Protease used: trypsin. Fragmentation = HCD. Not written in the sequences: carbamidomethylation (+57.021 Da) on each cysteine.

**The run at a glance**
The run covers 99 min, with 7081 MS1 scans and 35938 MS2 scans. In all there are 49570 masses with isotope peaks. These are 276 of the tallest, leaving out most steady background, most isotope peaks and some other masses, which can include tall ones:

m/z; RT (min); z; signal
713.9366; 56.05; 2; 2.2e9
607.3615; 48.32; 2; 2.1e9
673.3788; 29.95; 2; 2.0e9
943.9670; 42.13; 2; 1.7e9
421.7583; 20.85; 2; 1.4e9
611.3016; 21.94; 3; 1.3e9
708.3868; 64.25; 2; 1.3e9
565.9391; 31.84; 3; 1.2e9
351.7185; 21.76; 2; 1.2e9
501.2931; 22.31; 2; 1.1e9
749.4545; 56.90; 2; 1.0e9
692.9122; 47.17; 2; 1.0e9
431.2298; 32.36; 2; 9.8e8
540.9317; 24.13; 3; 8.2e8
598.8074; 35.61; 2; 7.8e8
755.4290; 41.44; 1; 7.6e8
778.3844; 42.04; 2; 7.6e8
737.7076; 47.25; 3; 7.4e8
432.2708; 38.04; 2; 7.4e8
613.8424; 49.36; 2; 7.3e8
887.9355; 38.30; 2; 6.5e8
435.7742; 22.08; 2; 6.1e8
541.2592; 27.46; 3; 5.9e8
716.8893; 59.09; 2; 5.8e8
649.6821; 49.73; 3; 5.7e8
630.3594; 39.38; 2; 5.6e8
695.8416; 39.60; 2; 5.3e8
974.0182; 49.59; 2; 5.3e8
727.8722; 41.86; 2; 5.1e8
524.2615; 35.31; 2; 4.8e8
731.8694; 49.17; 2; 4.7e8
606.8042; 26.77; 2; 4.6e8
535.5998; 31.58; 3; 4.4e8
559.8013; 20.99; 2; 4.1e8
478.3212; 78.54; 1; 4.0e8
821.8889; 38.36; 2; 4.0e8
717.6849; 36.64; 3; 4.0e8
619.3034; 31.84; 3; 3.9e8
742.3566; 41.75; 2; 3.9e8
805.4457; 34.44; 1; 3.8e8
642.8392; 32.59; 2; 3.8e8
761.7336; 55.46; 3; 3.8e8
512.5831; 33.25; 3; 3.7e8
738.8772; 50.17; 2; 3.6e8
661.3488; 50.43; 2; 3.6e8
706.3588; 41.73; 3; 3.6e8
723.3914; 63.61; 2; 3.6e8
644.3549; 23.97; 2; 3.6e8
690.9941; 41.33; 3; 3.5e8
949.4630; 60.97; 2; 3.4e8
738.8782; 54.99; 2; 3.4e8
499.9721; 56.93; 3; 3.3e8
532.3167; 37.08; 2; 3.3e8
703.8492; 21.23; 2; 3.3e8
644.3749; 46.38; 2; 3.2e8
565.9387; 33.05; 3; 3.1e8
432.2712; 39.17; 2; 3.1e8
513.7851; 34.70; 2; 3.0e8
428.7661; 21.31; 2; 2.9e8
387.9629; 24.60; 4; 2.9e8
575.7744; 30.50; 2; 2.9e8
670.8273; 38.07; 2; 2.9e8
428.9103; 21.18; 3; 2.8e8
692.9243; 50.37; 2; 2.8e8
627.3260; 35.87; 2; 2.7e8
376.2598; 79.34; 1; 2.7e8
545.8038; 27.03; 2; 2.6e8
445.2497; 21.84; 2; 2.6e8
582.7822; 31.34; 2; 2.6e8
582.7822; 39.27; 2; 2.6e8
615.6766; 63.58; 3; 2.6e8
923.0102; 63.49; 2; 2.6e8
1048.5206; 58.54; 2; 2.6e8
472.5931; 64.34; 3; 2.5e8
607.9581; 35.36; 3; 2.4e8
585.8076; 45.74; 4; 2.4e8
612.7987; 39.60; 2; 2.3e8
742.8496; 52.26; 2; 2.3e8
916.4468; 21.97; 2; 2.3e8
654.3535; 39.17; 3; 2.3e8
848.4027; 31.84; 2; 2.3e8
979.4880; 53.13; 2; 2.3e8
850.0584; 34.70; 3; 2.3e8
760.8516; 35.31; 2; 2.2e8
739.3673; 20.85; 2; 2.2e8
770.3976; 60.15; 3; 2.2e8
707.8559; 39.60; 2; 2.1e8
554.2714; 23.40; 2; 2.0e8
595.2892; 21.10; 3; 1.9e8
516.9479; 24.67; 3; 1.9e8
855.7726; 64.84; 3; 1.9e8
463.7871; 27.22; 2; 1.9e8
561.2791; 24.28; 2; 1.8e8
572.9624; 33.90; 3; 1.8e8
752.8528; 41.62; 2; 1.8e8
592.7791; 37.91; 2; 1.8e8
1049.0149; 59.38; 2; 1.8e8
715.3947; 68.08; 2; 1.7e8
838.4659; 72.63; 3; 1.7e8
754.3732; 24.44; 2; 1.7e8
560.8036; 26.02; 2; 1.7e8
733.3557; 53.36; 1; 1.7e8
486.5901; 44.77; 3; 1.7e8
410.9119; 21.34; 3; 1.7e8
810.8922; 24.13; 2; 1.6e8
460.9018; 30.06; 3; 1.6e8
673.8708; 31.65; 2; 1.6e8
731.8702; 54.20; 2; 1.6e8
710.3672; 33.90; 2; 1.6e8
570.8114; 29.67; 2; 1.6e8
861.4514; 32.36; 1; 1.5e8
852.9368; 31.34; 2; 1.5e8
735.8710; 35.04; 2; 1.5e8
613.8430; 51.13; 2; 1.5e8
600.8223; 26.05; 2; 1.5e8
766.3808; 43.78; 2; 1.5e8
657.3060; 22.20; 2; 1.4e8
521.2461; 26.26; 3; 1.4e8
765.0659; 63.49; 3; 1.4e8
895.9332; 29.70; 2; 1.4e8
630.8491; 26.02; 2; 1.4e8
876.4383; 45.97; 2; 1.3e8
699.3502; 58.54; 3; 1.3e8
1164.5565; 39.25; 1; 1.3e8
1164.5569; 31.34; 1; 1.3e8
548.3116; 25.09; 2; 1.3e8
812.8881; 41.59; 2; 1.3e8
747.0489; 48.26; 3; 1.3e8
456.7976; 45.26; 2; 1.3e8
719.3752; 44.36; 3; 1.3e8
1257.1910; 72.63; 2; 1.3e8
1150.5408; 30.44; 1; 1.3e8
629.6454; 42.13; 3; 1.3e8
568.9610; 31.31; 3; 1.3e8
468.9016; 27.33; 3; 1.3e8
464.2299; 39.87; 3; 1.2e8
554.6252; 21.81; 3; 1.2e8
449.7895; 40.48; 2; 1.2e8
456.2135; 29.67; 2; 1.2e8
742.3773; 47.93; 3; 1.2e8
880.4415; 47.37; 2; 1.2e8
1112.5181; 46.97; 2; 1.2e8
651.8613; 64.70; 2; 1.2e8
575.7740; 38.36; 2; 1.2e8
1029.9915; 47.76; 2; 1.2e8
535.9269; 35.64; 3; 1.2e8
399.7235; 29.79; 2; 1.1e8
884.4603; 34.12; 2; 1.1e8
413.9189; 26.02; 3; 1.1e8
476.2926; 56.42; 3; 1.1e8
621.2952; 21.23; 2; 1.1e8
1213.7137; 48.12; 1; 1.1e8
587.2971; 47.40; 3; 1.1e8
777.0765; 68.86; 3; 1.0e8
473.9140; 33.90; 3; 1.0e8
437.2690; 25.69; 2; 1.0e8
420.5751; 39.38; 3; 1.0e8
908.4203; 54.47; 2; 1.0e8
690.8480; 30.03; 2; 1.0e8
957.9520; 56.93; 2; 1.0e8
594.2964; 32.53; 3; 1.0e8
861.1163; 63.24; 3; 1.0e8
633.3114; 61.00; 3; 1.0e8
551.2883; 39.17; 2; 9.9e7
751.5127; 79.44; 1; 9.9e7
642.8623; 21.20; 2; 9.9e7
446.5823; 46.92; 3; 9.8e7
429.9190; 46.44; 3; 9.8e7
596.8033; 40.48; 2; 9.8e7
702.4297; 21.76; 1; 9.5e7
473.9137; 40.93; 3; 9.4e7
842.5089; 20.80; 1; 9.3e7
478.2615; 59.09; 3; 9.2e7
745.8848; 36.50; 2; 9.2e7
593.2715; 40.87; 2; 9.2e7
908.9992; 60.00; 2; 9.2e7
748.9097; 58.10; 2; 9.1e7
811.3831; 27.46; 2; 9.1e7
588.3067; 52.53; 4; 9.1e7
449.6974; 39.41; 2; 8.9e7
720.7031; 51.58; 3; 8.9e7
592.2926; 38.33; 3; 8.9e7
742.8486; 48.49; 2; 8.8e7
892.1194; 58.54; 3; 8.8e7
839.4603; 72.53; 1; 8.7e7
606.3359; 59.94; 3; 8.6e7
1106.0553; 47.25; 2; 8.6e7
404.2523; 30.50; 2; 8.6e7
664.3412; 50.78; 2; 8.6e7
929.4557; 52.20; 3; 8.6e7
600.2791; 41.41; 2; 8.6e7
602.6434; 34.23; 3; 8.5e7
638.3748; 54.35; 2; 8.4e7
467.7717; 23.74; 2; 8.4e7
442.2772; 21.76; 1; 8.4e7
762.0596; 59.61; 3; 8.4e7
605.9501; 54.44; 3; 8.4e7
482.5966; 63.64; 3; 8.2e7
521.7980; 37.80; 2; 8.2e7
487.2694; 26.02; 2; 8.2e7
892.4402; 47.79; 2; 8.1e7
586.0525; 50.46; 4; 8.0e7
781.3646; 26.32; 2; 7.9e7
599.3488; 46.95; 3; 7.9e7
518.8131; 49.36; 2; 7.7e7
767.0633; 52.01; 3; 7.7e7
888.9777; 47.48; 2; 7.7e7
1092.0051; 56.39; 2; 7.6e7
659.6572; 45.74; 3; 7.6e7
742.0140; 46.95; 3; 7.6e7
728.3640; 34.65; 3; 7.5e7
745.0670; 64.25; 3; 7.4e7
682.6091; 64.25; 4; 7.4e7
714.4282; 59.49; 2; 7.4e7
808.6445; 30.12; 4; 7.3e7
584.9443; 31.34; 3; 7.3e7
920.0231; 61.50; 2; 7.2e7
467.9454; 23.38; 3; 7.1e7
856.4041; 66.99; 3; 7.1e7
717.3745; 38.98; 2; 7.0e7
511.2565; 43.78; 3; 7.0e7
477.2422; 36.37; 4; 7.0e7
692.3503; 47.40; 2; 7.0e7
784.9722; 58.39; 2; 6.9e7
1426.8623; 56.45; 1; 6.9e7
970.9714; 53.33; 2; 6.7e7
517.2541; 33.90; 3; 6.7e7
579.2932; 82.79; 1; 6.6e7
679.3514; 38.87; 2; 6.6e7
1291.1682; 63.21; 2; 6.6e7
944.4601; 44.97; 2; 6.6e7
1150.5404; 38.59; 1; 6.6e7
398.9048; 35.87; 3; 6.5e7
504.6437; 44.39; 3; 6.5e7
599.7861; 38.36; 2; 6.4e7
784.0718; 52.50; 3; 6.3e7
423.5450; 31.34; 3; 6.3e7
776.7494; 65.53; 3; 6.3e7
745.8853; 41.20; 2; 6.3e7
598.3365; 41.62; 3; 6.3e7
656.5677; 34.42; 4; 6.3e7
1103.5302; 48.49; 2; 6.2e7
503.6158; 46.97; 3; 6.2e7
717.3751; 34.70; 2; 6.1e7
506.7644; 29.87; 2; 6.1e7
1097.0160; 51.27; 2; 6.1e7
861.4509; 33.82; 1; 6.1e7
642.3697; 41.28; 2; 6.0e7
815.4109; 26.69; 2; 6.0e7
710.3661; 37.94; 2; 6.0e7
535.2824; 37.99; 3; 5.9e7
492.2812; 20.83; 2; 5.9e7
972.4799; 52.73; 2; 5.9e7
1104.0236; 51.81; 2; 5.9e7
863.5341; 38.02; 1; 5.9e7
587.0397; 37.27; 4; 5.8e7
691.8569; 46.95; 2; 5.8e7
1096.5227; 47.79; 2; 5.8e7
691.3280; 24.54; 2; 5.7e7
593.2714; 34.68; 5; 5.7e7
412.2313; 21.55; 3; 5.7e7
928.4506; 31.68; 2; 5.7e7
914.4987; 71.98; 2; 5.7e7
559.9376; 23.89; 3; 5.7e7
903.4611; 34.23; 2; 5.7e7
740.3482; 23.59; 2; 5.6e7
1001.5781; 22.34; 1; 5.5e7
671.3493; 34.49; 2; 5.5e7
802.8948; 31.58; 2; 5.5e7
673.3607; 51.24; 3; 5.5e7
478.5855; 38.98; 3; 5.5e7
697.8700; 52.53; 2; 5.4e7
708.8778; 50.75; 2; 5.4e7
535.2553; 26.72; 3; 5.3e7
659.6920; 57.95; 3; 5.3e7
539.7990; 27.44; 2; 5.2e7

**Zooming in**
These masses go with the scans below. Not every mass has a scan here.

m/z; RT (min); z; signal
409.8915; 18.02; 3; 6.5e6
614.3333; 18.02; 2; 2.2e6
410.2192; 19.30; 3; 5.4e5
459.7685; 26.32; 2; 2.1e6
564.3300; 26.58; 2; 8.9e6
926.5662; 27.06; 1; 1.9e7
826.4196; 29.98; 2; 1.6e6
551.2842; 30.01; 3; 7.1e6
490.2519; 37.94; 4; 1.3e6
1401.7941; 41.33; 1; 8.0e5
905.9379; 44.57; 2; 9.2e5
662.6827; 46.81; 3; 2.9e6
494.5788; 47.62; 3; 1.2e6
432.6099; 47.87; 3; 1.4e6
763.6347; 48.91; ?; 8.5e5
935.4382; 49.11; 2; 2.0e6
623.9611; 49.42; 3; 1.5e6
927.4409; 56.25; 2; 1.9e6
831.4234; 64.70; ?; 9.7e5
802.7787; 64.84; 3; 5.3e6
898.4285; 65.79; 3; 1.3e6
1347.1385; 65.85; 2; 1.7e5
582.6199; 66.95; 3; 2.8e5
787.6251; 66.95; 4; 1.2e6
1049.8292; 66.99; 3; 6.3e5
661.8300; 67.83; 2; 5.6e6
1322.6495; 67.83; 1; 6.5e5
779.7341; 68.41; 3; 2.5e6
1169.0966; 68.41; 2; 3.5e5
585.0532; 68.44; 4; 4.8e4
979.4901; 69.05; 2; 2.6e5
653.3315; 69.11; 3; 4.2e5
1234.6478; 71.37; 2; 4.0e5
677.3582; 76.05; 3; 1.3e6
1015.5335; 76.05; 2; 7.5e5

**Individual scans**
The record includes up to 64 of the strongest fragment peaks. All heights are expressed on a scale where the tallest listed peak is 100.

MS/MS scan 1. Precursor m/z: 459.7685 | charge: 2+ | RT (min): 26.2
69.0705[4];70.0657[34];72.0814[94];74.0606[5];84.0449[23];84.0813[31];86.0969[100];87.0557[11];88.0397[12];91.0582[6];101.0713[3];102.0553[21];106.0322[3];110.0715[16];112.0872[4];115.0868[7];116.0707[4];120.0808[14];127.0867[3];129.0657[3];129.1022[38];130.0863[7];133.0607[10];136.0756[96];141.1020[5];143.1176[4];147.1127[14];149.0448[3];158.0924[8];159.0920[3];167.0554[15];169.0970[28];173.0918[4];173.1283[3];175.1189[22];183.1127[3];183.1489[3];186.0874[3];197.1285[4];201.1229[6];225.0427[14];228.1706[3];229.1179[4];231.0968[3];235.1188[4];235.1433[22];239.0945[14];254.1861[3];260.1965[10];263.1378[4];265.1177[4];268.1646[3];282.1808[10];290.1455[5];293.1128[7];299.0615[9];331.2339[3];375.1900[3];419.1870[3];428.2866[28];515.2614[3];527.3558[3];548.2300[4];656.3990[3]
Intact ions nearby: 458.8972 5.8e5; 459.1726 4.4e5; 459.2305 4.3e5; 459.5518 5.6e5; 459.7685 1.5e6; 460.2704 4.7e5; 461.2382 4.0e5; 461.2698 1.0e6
Peak labels:
y1 +K 147.1127
y2 +I 260.1965
y3 +A 331.2339
y4 +P 428.2866
y5 +V 527.3558
y6 +E 656.3990
b2 +VY 263.1378
y1-H2O 129.1022
y1-NH3 130.0863
a2 235.1433
internal PA-CO 141.1020
internal PA 169.0970
internal VP 197.1285
internal EV-CO 201.1229
internal EV 229.1179
internal YE-CO 265.1177
internal VPA 268.1646
internal PAI 282.1808
internal YE 293.1128
imm P 70.0657
imm V 72.0814
imm E-H2O 84.0449
imm K-NH3 84.0813
imm L/I 86.0969
imm E 102.0553
imm Y 136.0756
Potential peptides:
#1 VYEVPAIK 0.80
#2 VYEVPALK 0.20
Mass alone cannot separate the I and L versions.

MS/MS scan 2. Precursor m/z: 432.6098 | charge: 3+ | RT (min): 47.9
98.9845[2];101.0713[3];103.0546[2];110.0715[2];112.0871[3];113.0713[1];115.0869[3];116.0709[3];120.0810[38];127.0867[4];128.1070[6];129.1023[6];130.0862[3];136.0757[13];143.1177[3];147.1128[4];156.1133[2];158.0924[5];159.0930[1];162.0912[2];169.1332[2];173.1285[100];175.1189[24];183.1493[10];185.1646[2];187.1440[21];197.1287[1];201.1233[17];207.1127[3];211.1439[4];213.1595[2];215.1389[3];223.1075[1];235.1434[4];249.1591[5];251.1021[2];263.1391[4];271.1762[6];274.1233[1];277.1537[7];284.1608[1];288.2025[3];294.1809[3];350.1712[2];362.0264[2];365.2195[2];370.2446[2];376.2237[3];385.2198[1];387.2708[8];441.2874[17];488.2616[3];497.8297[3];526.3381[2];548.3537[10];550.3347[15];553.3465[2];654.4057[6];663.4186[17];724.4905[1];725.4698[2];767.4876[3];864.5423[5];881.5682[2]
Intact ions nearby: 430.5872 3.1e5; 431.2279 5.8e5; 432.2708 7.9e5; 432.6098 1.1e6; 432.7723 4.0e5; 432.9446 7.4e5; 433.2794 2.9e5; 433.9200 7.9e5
Peak labels:
y1 +R 175.1189
y2 +L 288.2025
y7 881.5682
y7(2+) 441.2874
y8(2+) +L 497.8297
y9(2+) +T 548.3537
b2 +SL 201.1233
y1-NH3 158.0924
y2-NH3 271.1762
y3-NH3 385.2198
y5-NH3 654.4057
y6-NH3 767.4876
y7-NH3 864.5423
b3-H2O 284.1608
a2 173.1285
internal LP-CO 183.1493
internal LT-CO 187.1440
internal LT-H2O 197.1287
internal LP 211.1439
internal LT 215.1389
imm R-NH3 112.0871
Potential peptides:
#1 SLTLPILRNLR 0.99

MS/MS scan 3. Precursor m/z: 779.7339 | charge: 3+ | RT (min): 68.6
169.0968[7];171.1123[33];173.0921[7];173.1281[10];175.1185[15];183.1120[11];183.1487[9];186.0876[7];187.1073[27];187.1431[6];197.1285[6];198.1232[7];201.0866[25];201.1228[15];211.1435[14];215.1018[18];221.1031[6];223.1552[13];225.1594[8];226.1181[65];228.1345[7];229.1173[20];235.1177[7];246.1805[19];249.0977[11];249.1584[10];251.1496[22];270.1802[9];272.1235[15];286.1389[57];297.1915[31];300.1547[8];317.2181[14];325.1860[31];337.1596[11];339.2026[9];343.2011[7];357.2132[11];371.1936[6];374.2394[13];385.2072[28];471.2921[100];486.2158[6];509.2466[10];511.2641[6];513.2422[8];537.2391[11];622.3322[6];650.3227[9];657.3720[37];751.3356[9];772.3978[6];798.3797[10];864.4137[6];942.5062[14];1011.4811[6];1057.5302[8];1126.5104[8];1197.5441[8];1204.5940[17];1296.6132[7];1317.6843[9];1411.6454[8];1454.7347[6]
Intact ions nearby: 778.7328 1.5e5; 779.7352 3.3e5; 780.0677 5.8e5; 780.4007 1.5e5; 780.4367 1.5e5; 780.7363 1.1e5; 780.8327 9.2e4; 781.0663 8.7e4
Peak labels:
y2 +VK 246.1805
y3 +A 317.2181
y4 +G 374.2394
y5 +P 471.2921
y6 +W 657.3720
y7 +D 772.3978
y9 +GL 942.5062
y10 +D 1057.5302
y11 +F 1204.5940
y12 +L 1317.6843
y13 +H 1454.7347
b3 +VGL 270.1802
b4 +D 385.2072
y4-NH3 357.2132
internal PGA 226.1181
internal GAV 228.1345
internal AEA 272.1235
internal GLD 286.1389
internal VAE 300.1547
internal PGAV 325.1860
internal AQH 337.1596
internal VAEA 371.1936
internal HLFD 513.2422
Potential peptides:
#1 VGLDVAEAQHLFDGLDWPGAVK 0.99

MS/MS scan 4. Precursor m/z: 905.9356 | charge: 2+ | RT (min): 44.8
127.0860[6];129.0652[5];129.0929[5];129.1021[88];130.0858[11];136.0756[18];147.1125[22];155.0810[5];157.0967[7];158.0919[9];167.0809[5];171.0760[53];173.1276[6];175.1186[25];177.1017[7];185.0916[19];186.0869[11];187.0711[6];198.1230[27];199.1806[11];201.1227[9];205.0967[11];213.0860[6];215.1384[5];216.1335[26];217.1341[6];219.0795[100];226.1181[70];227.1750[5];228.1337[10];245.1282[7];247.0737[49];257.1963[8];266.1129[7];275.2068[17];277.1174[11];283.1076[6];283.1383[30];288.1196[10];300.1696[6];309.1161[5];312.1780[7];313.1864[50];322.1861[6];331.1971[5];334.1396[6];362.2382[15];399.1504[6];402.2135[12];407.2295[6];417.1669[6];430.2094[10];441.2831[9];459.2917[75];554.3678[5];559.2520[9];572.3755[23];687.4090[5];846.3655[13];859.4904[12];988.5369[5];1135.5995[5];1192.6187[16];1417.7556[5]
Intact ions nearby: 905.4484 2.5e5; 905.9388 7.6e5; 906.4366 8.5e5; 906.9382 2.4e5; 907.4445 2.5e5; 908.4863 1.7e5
Peak labels:
y1 +K 147.1125
y2 +K 275.2068
y3 +S 362.2382
y4 +P 459.2917
y5 +L 572.3755
y6 +D 687.4090
y8 +TA 859.4904
y9 +E 988.5369
y10 +F 1135.5995
y11 +G 1192.6187
b2 +DM 247.0737
y1-H2O 129.1021
y1-NH3 130.0858
y2-H2O 257.1963
y4-H2O 441.2831
y5-H2O 554.3678
a2 219.0795
internal PQG 283.1383
internal TAD 288.1196
internal PSK 313.1864
internal GFE 334.1396
internal FPQG 430.2094
internal PQGFE 559.2520
Potential peptides:
#1 DMFPQGFETADLPSKK 0.99

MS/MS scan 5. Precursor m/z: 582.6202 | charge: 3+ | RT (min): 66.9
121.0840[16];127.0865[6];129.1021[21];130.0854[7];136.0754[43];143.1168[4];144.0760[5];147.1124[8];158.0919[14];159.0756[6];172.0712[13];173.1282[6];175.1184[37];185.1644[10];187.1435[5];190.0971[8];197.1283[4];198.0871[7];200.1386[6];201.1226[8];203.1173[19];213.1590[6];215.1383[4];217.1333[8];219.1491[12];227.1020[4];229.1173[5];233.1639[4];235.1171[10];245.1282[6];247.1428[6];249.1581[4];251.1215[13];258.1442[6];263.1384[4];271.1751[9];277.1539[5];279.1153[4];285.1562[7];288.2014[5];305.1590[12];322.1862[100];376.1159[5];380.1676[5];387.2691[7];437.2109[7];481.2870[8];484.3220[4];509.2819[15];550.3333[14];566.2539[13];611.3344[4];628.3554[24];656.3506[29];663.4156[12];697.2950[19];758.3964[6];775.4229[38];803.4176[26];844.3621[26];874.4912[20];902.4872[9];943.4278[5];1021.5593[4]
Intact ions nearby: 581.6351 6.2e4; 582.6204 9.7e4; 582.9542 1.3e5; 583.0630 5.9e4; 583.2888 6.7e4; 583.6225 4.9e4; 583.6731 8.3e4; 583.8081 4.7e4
Peak labels:
y1 +R 175.1184
y2 +F 322.1862
y3 +D 437.2109
y4 +E 566.2539
y5 +M 697.2950
y6 +F 844.3621
y7 +V 943.4278
b5 509.2819
b6 +F 656.3506
b7 +F 803.4176
b8 +V 902.4872
y1-NH3 158.0919
y2-NH3 305.1590
a5 481.2870
a6 628.3554
a7 775.4229
a8 874.4912
internal MED 376.1159
Potential peptides:
#1 RPPSAFFVFMEDFR 0.99

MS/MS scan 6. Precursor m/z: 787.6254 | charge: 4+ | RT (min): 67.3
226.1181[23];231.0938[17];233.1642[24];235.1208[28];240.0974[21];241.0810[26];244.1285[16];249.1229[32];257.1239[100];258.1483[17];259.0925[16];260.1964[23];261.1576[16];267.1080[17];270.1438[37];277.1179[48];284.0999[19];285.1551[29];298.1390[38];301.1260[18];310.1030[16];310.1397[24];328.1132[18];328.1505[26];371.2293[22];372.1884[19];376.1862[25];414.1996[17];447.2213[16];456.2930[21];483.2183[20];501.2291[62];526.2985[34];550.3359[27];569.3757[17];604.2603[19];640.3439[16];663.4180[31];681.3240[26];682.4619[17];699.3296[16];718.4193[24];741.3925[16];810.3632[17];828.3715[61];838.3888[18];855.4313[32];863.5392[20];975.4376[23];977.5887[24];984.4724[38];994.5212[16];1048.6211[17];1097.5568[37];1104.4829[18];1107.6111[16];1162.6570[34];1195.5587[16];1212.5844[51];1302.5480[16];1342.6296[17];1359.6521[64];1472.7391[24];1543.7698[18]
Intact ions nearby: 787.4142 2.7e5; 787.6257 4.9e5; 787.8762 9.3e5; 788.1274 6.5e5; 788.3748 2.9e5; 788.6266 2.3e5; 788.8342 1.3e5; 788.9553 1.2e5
Peak labels:
y2 +LK 260.1964
y4 +HE 526.2985
y5 +N 640.3439
y6 +T 741.3925
y7 +N 855.4313
y8 +E 984.4724
y9 +L 1097.5568
y10 +D 1212.5844
y11 +F 1359.6521
y12 +L 1472.7391
y13 +A 1543.7698
b2 +DK 244.1285
b4 +GA 372.1884
b5 +E 501.2291
b7 +PT 699.3296
b8 +E 828.3715
b9 +F 975.4376
b10 +E 1104.4829
y3-H2O 371.2293
y10-NH3 1195.5587
y11-NH3 1342.6296
b2-H2O 226.1181
b5-H2O 483.2183
b7-H2O 681.3240
b8-H2O 810.3632
b12-H2O 1302.5480
internal LF-CO 233.1642
internal EE-H2O 241.0810
internal EF-CO 249.1229
internal GQA 257.1239
internal EE 259.0925
internal LF 261.1576
internal HE 267.1080
internal EF 277.1179
internal VGQ 285.1551
internal AEP 298.1390
internal EPT-H2O 310.1397
internal EPT 328.1505
internal LFD 376.1862
internal ALFD 447.2213
internal PTEFE 604.2603
Potential peptides:
#1 DKGAEPTEFEESVGQALFDLENTNHELK 0.99

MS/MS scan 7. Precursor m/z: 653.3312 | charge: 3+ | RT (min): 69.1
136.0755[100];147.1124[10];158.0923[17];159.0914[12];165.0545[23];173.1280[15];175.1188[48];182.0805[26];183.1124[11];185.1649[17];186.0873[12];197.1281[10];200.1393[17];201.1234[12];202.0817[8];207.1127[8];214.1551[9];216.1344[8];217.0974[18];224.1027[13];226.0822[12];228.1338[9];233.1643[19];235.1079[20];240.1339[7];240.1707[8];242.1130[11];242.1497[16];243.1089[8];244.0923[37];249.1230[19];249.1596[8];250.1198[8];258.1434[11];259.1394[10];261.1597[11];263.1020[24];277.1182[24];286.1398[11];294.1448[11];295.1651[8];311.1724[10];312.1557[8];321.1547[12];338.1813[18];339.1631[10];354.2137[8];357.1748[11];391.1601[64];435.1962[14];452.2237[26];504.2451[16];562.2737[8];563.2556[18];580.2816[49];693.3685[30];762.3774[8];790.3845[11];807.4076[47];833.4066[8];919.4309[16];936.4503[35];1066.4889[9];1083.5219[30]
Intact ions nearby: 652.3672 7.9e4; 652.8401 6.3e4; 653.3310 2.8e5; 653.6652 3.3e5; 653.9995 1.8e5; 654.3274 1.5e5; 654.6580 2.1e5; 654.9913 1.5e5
Peak labels:
y1 +R 175.1188
y2 +Y 338.1813
y3 +N 452.2237
y4 +Q 580.2816
y5 +L 693.3685
y6 +N 807.4076
y7 +E 936.4503
y8 +F 1083.5219
b2 +FD 263.1020
b3 +Q 391.1601
y1-NH3 158.0923
y2-NH3 321.1547
y3-NH3 435.1962
y4-H2O 562.2737
y4-NH3 563.2556
y6-NH3 790.3845
y7-NH3 919.4309
y8-NH3 1066.4889
a2 235.1079
internal NL-CO 200.1393
internal LQ-CO 214.1551
internal SK 216.1344
internal NL 228.1338
internal IF-CO 233.1643
internal LQ 242.1497
internal QN 243.1089
internal DQ 244.0923
internal FE-CO 249.1230
internal IF 261.1597
internal FE 277.1182
internal ENL-H2O 339.1631
internal ENL 357.1748
internal IFEN 504.2451
imm Y 136.0755
Potential peptides:
#1 FDQRSKIFENLQNYR 0.99

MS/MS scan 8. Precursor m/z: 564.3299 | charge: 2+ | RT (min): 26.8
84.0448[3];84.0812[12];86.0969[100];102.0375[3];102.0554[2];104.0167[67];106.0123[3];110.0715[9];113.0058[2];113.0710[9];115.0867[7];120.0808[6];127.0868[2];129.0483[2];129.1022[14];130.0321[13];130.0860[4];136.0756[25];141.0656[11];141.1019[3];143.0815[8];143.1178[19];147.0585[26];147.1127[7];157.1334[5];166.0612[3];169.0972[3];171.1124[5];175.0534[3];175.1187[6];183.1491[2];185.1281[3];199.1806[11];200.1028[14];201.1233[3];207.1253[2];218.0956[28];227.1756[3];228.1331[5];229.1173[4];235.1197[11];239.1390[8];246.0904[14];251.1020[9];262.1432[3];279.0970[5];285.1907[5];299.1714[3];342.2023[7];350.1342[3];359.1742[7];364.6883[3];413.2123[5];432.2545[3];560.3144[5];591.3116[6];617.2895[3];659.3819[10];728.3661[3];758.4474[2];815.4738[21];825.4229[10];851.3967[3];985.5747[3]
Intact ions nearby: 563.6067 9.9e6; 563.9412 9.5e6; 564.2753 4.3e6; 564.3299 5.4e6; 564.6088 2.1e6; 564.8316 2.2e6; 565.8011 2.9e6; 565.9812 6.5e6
Peak labels:
y1 +R 175.1187
y4 +AVS 432.2545
y5 +Q 560.3144
y6 +V 659.3819
y7 +V 758.4474
y8 +G 815.4738
y10 +GI 985.5747
b2 +AA 143.0815
b3 +G 200.1028
a2 115.0867
internal GIG 228.1331
internal VQA 299.1714
imm Q-NH3 84.0448
imm L/I 86.0969
Potential peptides:
#1 AAGIGVVQAVSR 0.99

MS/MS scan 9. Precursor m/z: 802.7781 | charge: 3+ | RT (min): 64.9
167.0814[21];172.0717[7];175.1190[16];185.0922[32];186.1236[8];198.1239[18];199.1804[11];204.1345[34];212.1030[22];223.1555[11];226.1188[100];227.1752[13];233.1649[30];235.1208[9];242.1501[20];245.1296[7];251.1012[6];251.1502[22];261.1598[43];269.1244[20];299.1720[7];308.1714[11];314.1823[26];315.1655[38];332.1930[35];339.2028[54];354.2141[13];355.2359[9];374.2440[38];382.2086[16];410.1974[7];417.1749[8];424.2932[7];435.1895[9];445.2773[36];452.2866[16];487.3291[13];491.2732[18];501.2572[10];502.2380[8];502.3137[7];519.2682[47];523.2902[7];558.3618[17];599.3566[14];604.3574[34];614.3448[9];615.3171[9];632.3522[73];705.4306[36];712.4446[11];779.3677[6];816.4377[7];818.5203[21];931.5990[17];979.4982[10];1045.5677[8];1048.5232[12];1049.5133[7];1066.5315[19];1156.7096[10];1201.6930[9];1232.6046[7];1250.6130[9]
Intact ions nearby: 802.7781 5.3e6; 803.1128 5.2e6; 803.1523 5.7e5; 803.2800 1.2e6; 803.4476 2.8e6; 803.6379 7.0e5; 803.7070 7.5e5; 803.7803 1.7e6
Peak labels:
y2 +GK 204.1345
y3 +Q 332.1930
y4 +I 445.2773
y5 +I 558.3618
y6 +F 705.4306
y7 +I 818.5203
y8 +L 931.5990
y10 +PQ 1156.7096
b2 +PN 212.1030
b3 +G 269.1244
b4 +L 382.2086
b5 +H 519.2682
b6 +L 632.3522
b8 +PS 816.4377
b9 +Y 979.4982
b10 +S 1066.5315
b12 +PS 1250.6130
y2-H2O 186.1236
y3-H2O 314.1823
y3-NH3 315.1655
b5-H2O 501.2572
b5-NH3 502.2380
b6-H2O 614.3448
b10-H2O 1048.5232
b10-NH3 1049.5133
b12-H2O 1232.6046
a4 354.2141
a5 491.2732
a6 604.3574
internal PS-H2O 167.0814
internal NG 172.0717
internal PS 185.0922
internal PQ-CO 198.1239
internal LI-CO 199.1804
internal LH-CO 223.1555
internal PQ 226.1188
internal LI 227.1752
internal IF-CO 233.1649
internal QL 242.1501
internal SY 251.1012
internal LH 251.1502
internal IF 261.1598
internal IQG 299.1720
internal GLH 308.1714
internal PQL 339.2028
internal QLI 355.2359
internal LIF 374.2440
internal PSYS 435.1895
internal PQLI 452.2866
internal LIFI 487.3291
internal PSPQL 523.2902
internal PQLIF 599.3566
internal PQLIFI 712.4446
Potential peptides:
#1 PNGLHLPSYSPSPQLIFIIQGK 0.99

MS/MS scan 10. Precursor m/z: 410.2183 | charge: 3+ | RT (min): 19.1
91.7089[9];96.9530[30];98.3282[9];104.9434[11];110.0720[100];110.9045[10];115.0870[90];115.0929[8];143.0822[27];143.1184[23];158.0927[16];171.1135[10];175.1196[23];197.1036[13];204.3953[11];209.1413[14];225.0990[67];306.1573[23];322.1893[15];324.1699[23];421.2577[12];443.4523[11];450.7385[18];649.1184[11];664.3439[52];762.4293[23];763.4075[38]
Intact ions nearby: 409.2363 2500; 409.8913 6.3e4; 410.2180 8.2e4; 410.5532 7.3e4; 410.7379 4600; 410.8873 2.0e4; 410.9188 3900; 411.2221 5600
Peak labels:
y1 +R 175.1196
y2 +F 322.1893
y3 +V 421.2577
y5 +N(+0.98)Q 664.3439
y6 +V 763.4075
y7(2+) +H 450.7385
b2 +AA 143.0822
y1-NH3 158.0927
a2 115.0870
internal AV-CO 143.1184
internal AV 171.1135
internal SH-CO 197.1036
internal SH 225.0990
internal VSH-H2O 306.1573
internal VSH 324.1699
imm H 110.0720
Potential peptides:
#1 AAVSHVN(+0.98)QVFR 0.60
#2 AAVSHVNQ(+0.98)VFR 0.40
The peaks do not settle the modification site.

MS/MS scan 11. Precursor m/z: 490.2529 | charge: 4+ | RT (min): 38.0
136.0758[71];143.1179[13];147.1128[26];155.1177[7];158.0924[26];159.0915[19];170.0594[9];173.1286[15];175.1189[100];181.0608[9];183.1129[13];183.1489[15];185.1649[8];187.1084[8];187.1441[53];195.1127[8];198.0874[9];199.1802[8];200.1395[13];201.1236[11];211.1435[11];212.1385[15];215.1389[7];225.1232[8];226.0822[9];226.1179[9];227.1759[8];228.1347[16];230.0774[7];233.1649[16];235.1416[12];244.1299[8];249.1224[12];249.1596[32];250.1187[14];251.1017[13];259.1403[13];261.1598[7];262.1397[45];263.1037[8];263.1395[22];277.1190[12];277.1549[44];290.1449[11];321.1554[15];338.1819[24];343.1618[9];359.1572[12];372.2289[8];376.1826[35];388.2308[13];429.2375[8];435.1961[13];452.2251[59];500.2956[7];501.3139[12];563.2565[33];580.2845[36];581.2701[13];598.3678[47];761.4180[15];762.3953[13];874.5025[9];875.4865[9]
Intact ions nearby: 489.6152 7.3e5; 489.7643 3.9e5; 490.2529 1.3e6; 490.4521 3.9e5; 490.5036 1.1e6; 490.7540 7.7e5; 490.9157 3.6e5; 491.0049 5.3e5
Same neutral mass as scan 7, in a different charge state, but 31 min earlier. Recurring here: scan 7's b2, y1, y2, y3 and y4.
Peak labels:
y1 +R 175.1189
y2 +Y 338.1819
y3 +N 452.2251
y4 +Q 580.2845
b2 +FD 263.1037
b6 762.3953
b7 +I 875.4865
y1-NH3 158.0924
y2-NH3 321.1554
y3-NH3 435.1961
y4-NH3 563.2565
b7-H2O(2+) 429.2375
internal QRSK 500.2956
imm Y 136.0758
Potential peptides:
#1 FDQRSKIFENLQNYR 0.99

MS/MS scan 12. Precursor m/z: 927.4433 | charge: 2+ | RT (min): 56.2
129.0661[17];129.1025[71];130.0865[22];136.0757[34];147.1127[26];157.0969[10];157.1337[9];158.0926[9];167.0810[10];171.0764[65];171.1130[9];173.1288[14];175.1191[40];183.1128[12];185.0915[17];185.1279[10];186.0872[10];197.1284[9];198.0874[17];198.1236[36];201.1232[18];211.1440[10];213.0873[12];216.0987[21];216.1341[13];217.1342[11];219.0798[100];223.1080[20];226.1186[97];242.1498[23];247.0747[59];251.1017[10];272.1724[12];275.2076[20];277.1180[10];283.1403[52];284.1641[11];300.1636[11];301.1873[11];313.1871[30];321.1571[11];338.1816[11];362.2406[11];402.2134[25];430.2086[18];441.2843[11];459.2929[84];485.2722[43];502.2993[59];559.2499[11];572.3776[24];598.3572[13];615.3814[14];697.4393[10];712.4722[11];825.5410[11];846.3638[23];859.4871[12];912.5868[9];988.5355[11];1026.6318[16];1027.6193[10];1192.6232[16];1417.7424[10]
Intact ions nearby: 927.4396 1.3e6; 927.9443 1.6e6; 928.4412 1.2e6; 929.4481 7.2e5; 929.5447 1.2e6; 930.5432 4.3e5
Peak labels: no assignments
Potential peptides: no confident match

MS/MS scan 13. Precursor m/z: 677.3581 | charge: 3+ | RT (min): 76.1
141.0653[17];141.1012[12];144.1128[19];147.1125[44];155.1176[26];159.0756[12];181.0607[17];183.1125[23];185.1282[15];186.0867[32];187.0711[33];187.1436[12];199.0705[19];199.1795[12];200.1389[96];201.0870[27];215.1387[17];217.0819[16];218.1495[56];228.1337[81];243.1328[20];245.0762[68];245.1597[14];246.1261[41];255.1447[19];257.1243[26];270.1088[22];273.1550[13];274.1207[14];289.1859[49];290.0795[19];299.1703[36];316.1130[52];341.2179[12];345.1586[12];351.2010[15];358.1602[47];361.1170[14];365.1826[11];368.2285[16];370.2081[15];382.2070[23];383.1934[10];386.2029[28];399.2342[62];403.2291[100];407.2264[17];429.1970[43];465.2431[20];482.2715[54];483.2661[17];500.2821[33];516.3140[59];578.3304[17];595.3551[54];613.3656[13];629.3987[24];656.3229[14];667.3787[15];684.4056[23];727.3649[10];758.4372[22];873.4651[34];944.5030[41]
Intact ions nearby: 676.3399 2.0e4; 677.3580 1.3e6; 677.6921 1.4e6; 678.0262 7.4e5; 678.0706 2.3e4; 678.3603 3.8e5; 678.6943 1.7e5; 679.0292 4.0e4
Peak labels:
y1 +K 147.1125
y2 +A 218.1495
y3 +A 289.1859
y4 +N 403.2291
y5 +I 516.3140
y6 +L 629.3987
y7 +E 758.4372
y8 +D 873.4651
y9 +A 944.5030
b2 +NI 228.1337
b3 +K(+43.01) 399.2342
b4 +T 500.2821
b5 +I 613.3656
b6 +A 684.4056
b7(2+) +E 407.2264
y4-NH3 386.2029
b3-NH3 382.2070
b4-H2O 482.2715
b5-H2O 595.3551
b6-NH3 667.3787
a2 200.1389
internal AD-CO 159.0756
internal IA 185.1282
internal NA 186.0867
internal AD 187.0711
internal TI-CO 187.1436
internal AE 201.0870
internal TI 215.1387
internal DE-CO 217.0819
internal EL 243.1328
internal DE 245.0762
internal K(+43.01)T-CO 245.1597
internal CL-CO 246.1261
internal K(+43.01)T-H2O 255.1447
internal NAA 257.1243
internal K(+43.01)T 273.1550
internal CL 274.1207
internal EC 290.0795
internal INA 299.1703
internal ADE 316.1130
internal LIN 341.2179
internal CLA 345.1586
internal DEL 358.1602
internal AEC 361.1170
internal INAA 370.2081
internal LADE 429.1970
Potential peptides:
#1 NIK(+43.01)TIAECLADELINAAK 0.90

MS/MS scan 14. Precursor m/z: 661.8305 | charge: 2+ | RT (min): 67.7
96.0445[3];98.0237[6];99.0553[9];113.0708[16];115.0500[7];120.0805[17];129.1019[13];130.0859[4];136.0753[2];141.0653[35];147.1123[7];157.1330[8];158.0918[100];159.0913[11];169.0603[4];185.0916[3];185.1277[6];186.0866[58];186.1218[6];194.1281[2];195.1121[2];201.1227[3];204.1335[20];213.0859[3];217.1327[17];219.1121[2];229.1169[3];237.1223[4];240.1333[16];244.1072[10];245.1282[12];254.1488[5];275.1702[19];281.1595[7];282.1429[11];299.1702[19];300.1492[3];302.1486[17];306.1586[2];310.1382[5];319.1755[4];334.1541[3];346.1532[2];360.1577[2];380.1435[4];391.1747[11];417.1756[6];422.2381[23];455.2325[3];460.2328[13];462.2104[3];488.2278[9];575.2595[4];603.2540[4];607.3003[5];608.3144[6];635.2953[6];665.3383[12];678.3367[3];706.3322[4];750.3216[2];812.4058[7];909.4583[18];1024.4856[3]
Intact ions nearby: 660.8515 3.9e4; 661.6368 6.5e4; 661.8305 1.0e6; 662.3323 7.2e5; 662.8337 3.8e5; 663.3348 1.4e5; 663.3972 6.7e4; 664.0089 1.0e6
Peak labels:
y1 +K 147.1123
y2 +G 204.1335
y3 +A 275.1702
y4 +F 422.2381
y5 +W 608.3144
y6 +G 665.3383
y7 +F 812.4058
y8 +P 909.4583
y8(2+) 455.2325
y9 +D 1024.4856
b2 +NA 186.0866
b3 +L 299.1702
y1-H2O 129.1019
y1-NH3 130.0859
y2-H2O 186.1218
b2-NH3 169.0603
b3-H2O 281.1595
b3-NH3 282.1429
a2 158.0918
internal AL-CO 157.1330
internal DP-CO 185.0916
internal AL 185.1277
internal LD-CO 201.1227
internal DP 213.0859
internal PF-CO 217.1327
internal FA 219.1121
internal LD 229.1169
internal GW 244.1072
internal PF 245.1282
internal PFG 302.1486
internal WF-CO 306.1586
internal WF 334.1541
internal FGW 391.1747
internal DPFG 417.1756
internal GWFA 462.2104
internal PFGW 488.2278
internal PFGWF 635.2953
internal PFGWFA 706.3322
imm F 120.0805
imm W 159.0913
Potential peptides:
#1 NALDPFGWFAGK 0.99

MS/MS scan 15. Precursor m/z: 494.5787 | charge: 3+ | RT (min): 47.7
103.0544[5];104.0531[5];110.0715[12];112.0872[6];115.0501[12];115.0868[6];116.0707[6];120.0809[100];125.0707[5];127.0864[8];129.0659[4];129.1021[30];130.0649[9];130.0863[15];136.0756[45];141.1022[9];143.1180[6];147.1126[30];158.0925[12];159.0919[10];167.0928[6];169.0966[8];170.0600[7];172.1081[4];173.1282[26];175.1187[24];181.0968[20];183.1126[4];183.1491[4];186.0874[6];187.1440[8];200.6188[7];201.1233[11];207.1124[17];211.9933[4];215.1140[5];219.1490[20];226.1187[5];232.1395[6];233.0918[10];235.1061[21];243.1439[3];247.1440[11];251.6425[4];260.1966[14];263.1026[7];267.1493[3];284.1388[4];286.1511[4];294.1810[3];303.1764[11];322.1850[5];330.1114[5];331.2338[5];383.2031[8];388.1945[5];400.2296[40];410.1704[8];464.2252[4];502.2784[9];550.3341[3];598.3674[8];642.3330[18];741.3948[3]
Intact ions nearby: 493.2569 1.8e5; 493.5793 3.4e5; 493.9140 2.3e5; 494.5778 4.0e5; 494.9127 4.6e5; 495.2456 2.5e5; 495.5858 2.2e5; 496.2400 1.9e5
Peak labels:
y1 +R 175.1187
y2 +G 232.1395
y3 +A 303.1764
y4 +P 400.2296
y4(2+) 200.6188
y7 +GGQ 642.3330
y8 +V 741.3948
b2 +VF 247.1440
y1-NH3 158.0925
y2-NH3 215.1140
y3-NH3 286.1511
y4-NH3 383.2031
a2 219.1490
internal PAG 226.1187
internal FFD 410.1704
imm M 104.0531
imm R-NH3 112.0872
imm F 120.0809
Potential peptides:
#1 VFFDMTVGGQPAGR 0.99

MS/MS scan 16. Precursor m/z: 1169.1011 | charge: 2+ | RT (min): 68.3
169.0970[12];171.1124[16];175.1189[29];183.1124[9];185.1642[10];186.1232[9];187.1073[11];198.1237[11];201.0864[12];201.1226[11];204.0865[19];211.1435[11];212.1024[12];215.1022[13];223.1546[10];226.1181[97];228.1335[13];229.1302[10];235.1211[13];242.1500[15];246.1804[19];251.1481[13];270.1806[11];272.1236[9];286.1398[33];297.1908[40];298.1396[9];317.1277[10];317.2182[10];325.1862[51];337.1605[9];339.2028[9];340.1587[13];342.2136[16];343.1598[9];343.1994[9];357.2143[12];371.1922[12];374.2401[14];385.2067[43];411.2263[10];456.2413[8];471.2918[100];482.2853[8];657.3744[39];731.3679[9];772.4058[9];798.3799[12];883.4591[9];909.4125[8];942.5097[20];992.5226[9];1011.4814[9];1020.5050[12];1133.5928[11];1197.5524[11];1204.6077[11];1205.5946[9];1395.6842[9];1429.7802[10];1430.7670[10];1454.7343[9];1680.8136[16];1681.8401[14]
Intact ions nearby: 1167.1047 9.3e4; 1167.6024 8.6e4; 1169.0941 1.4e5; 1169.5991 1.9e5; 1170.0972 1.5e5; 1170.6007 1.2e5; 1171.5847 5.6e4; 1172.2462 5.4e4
The same neutral mass as scan 3, in a different charge state and at about the same time. The peaks in common include scan 3's y3, y4, y5, y6, y7, y9, y11 and y13.
Peak labels:
y2 +VK 246.1804
y3 +A 317.2182
y4 +G 374.2401
y5 +P 471.2918
y6 +W 657.3744
y7 +D 772.4058
y9 +GL 942.5097
y11 +FD 1204.6077
y13 +HL 1454.7343
b3 +VGL 270.1806
b4 +D 385.2067
b9 883.4591
b10 +H 1020.5050
b11 +L 1133.5928
b13 +FD 1395.6842
b16 +GLD 1680.8136
y4-NH3 357.2143
internal PGA 226.1181
internal GAV 228.1335
internal AEA 272.1236
internal GLD 286.1398
internal PGAV 325.1862
internal AQH 337.1605
internal VAEA 371.1922
Potential peptides:
#1 VGLDVAEAQHLFDGLDWPGAVK 0.99

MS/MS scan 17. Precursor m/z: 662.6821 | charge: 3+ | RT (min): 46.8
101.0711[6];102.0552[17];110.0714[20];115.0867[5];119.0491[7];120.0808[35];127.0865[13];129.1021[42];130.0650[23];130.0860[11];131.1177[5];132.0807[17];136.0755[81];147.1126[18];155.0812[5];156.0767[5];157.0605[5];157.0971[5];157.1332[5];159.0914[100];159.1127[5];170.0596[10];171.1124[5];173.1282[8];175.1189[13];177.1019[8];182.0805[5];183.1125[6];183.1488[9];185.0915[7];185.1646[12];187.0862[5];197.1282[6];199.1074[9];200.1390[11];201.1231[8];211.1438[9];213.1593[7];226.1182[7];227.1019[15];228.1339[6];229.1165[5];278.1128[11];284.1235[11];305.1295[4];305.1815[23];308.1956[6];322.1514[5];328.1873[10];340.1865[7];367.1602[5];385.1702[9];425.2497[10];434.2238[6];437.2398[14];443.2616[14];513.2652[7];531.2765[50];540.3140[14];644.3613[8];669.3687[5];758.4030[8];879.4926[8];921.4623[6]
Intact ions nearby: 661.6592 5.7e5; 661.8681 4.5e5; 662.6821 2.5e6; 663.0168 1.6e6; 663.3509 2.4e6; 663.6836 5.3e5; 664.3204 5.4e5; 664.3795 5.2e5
Peak labels:
y1 +K 147.1126
y3 +GT 305.1815
y4 +E 434.2238
y5 +P 531.2765
y6 +L 644.3613
y7 +N 758.4030
y8 +Y 921.4623
b4 443.2616
b5 +P 540.3140
b8 +PLE 879.4926
y1-H2O 129.1021
y1-NH3 130.0860
y5-H2O 513.2652
b2-NH3 226.1182
b4-H2O 425.2497
internal SP-CO 157.0971
internal IS-CO 173.1282
internal IS-H2O 183.1125
internal PL-CO 183.1488
internal SP 185.0915
internal PE-CO 199.1074
internal NI-CO 200.1390
internal IS 201.1231
internal PL 211.1438
internal PE 227.1019
internal NI 228.1339
internal YN 278.1128
internal PEG 284.1235
internal PPL 308.1956
internal PLE 340.1865
internal PEGT 385.1702
internal PPLE 437.2398
imm E 102.0552
imm Y 136.0755
imm W 159.0914
Potential peptides:
#1 KNISPPLEWYNLPEGTK 0.99

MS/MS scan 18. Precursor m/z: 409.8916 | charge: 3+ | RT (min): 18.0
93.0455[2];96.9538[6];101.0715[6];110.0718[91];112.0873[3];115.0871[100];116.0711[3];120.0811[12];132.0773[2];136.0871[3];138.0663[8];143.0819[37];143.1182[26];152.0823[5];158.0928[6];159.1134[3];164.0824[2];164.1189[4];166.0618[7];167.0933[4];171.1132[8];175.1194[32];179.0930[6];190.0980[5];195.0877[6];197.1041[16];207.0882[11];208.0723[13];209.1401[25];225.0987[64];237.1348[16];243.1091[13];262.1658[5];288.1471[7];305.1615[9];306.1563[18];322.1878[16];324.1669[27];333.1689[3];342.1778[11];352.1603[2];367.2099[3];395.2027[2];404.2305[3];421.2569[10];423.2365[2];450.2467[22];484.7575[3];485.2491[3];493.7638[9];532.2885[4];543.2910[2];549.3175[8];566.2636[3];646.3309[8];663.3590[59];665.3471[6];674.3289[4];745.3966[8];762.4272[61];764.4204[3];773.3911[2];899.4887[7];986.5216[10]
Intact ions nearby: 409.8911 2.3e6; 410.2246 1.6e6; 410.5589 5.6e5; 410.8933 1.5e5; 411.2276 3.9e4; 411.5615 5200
Peak labels:
y1 +R 175.1194
y2 +F 322.1878
y3 +V 421.2569
y4 +Q 549.3175
y5 +N 663.3590
y6 +V 762.4272
y7 +H 899.4887
y7(2+) 450.2467
y8 +S 986.5216
y8(2+) 493.7638
b2 +AA 143.0819
y1-NH3 158.0928
y2-NH3 305.1615
y3-NH3 404.2305
y4-NH3 532.2885
y5-NH3 646.3309
y6-NH3 745.3966
y8-H2O(2+) 484.7575
y8-NH3(2+) 485.2491
b8-H2O(2+) 395.2027
a2 115.0871
internal AV-CO 143.1182
internal AV 171.1132
internal SH-CO 197.1041
internal SH-H2O 207.0882
internal HV-CO 209.1401
internal SH 225.0987
internal HV 237.1348
internal NQ 243.1091
internal VSH-H2O 306.1563
internal VSH 324.1669
internal VNQ 342.1778
internal VSHV 423.2365
imm Q 101.0715
imm H 110.0718
imm R-NH3 112.0873
imm F 120.0811
Potential peptides:
#1 AAVSHVNQVFR 0.99

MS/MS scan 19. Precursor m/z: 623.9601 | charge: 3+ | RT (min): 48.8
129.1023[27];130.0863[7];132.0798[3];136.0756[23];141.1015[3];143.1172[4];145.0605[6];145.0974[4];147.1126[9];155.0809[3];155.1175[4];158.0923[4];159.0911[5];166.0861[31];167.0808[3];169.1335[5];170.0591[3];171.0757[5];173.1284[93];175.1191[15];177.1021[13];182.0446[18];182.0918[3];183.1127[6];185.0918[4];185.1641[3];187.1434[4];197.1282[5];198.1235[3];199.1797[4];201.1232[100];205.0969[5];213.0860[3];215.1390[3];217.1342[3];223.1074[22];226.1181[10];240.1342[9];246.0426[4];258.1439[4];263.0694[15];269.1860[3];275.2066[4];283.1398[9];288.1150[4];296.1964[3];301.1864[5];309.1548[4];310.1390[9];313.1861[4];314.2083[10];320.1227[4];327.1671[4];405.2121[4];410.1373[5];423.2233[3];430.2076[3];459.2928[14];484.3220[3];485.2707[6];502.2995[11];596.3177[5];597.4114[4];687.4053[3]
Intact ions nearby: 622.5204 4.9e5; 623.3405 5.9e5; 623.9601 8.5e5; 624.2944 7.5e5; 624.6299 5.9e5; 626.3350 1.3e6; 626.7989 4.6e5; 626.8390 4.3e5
Peak labels: no assignments
Potential peptides: unidentified

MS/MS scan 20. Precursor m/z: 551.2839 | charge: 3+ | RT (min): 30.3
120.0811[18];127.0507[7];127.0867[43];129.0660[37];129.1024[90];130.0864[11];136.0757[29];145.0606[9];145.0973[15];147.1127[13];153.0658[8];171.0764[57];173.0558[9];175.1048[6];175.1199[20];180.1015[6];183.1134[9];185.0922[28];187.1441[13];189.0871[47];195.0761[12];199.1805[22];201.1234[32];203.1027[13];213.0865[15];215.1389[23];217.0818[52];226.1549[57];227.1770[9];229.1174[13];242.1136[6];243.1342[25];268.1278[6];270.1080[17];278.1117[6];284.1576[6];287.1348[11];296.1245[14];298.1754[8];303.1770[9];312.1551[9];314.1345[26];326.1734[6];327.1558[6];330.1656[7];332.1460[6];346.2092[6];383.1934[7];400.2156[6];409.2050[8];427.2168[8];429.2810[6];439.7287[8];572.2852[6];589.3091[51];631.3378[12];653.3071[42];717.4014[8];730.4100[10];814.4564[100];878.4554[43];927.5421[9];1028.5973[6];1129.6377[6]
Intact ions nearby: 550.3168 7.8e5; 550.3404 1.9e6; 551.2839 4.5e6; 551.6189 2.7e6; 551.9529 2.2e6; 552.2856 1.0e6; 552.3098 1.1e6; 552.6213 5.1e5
Peak labels:
y1 +R 175.1199
y5 653.3071
y5(2+) 327.1558
y7 +PK 878.4554
y7(2+) 439.7287
b2 +TD 217.0818
b3 +L 330.1656
y5-CH4SO 589.3091
y6-CH4SO 717.4014
y7-CH4SO 814.4564
y8-CH4SO 927.5421
y10-CH4SO 1129.6377
b3-H2O 312.1551
a2 189.0871
internal ETT-H2O 314.1345
internal ETT 332.1460
imm Y 136.0757
Potential peptides:
#1 TDLETTLPKPYM(+15.99)AR 0.90

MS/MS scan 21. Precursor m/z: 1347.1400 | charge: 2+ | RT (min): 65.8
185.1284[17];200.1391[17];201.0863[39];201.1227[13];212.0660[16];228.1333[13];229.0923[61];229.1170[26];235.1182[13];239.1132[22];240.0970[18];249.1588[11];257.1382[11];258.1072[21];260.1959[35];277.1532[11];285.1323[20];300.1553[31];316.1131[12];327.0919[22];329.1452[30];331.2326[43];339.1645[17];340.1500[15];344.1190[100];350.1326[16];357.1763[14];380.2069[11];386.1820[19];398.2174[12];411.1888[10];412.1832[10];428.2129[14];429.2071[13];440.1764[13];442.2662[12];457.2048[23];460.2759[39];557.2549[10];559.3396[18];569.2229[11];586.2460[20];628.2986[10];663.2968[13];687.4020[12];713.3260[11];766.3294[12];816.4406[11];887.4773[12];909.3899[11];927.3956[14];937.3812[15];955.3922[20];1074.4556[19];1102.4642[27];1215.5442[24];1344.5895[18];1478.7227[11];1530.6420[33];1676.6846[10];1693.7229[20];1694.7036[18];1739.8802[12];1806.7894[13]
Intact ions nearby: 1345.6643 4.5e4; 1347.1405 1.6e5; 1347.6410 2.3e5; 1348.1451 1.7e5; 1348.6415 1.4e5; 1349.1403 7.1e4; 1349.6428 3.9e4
Peak labels:
y2 +IK 260.1959
y3 +A 331.2326
y4 +E 460.2759
y5 +V 559.3396
y6 +Q 687.4020
y7 +E 816.4406
y8 +A 887.4773
y13 1478.7227
b2 +NN 229.0923
b3 +D 344.1190
b4 +L 457.2048
b5 +E 586.2460
b8 +MTH 955.3922
b9 +F 1102.4642
b10 +I 1215.5442
b11 +E 1344.5895
b13 +GE 1530.6420
b14 +Y 1693.7229
b15 +L 1806.7894
y4-H2O 442.2662
b2-NH3 212.0660
b3-NH3 327.0919
b4-NH3 440.1764
b5-NH3 569.2229
b8-H2O 937.3812
b14-NH3 1676.6846
a4 429.2071
a8 927.3956
internal LA 185.1284
internal QV-CO 200.1391
internal AE 201.0863
internal DL-CO 201.1227
internal QV 228.1333
internal DL 229.1170
internal TH 239.1132
internal EQ-H2O 240.0970
internal YL-CO 249.1588
internal HF-CO 257.1382
internal EQ 258.1072
internal YL 277.1532
internal HF 285.1323
internal IEG 300.1553
internal EGE 316.1131
internal AEQ 329.1452
internal EQV-H2O 339.1645
internal GEY 350.1326
internal EQV 357.1763
internal THF 386.1820
internal HFI 398.2174
internal AEQV 428.2129
Potential peptides:
#1 NNDLEMTHFIEGEYLAEQVEAIK 0.99

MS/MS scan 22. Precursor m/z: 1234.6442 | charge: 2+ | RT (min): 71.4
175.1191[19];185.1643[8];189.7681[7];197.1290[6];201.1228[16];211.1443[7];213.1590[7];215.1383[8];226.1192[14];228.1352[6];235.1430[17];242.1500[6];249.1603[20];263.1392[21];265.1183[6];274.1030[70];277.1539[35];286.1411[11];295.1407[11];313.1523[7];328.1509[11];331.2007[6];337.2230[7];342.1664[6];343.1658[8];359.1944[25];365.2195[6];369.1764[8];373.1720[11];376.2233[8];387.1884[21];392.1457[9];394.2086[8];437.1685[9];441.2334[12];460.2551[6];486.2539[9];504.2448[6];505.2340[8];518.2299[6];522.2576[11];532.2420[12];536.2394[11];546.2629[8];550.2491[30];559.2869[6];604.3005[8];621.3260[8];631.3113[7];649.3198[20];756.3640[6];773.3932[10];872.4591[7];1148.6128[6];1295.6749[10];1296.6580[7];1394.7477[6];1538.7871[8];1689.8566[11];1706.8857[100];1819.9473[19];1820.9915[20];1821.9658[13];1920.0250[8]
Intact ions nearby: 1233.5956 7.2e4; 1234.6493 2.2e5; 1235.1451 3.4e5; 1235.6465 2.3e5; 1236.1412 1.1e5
Peak labels:
y1 +R 175.1191
y5 546.2629
y7 +NI 773.3932
y8 +V 872.4591
y10 +YL 1148.6128
y11 +F 1295.6749
y12 +V 1394.7477
y14 +GS 1538.7871
y16 +PA 1706.8857
b3 +TGD 274.1030
b4 +I 387.1884
b5 +Y 550.2491
b6 +V 649.3198
y7-NH3 756.3640
y16-NH3 1689.8566
b4-H2O 369.1764
b5-H2O 532.2420
b6-H2O 631.3113
a4 359.1944
a5 522.2576
a6 621.3260
internal VI-CO 185.1643
internal IP 211.1443
internal VI 213.1590
internal PAG 226.1192
internal NI 228.1352
internal YV-CO 235.1430
internal IY-CO 249.1603
internal YV 263.1392
internal IY 277.1539
internal GDI 286.1411
internal PAGS 313.1523
internal IYV 376.2233
internal PAGSVF 559.2869
Potential peptides:
#1 TGDIYVIPAGSVFYLVNIGEGQR 0.99

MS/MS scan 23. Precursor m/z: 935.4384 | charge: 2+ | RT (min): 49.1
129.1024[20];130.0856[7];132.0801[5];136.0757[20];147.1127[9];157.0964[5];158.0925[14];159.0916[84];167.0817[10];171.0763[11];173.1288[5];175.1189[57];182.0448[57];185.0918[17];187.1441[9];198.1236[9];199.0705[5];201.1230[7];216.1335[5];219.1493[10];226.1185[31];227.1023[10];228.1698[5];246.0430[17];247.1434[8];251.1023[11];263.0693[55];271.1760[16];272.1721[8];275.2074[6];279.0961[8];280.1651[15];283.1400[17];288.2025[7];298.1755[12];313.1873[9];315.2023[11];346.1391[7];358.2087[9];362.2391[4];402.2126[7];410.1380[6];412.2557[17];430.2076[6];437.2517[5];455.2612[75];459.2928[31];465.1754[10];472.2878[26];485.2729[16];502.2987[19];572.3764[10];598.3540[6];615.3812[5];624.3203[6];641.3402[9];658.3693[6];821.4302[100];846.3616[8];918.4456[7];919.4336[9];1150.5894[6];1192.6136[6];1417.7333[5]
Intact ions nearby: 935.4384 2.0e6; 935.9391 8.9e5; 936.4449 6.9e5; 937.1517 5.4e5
Peak labels: no assignments
Potential peptides: unknown

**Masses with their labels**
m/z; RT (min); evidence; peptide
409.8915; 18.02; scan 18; AAVSHVNQVFR
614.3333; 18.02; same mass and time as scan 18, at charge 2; AAVSHVNQVFR
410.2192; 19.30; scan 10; AAVSHVN(+0.98)QVFR (site uncertain)
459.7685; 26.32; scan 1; VYEVPAIK (I or L uncertain)
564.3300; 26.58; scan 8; AAGIGVVQAVSR
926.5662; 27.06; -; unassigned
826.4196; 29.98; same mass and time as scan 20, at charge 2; TDLETTLPKPYM(+15.99)AR
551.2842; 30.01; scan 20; TDLETTLPKPYM(+15.99)AR
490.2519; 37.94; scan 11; FDQRSKIFENLQNYR
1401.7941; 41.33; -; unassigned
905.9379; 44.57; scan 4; DMFPQGFETADLPSKK
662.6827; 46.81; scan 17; KNISPPLEWYNLPEGTK
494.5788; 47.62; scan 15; VFFDMTVGGQPAGR
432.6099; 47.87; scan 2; SLTLPILRNLR
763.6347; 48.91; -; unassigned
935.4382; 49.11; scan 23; unassigned
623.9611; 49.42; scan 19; unassigned
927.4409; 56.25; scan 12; unassigned
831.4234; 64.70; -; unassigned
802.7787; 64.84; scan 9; PNGLHLPSYSPSPQLIFIIQGK
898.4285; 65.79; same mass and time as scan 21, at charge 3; NNDLEMTHFIEGEYLAEQVEAIK
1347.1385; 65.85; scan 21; NNDLEMTHFIEGEYLAEQVEAIK
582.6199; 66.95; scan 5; RPPSAFFVFMEDFR
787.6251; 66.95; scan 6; DKGAEPTEFEESVGQALFDLENTNHELK
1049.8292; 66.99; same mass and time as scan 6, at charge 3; DKGAEPTEFEESVGQALFDLENTNHELK
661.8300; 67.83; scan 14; NALDPFGWFAGK
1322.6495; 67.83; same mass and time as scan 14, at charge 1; NALDPFGWFAGK
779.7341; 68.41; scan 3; VGLDVAEAQHLFDGLDWPGAVK
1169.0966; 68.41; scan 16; VGLDVAEAQHLFDGLDWPGAVK
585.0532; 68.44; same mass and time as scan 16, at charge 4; VGLDVAEAQHLFDGLDWPGAVK
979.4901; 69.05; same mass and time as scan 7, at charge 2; FDQRSKIFENLQNYR
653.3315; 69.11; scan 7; FDQRSKIFENLQNYR
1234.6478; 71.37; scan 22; TGDIYVIPAGSVFYLVNIGEGQR
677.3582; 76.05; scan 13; NIK(+43.01)TIAECLADELINAAK
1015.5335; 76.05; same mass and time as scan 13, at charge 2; NIK(+43.01)TIAECLADELINAAK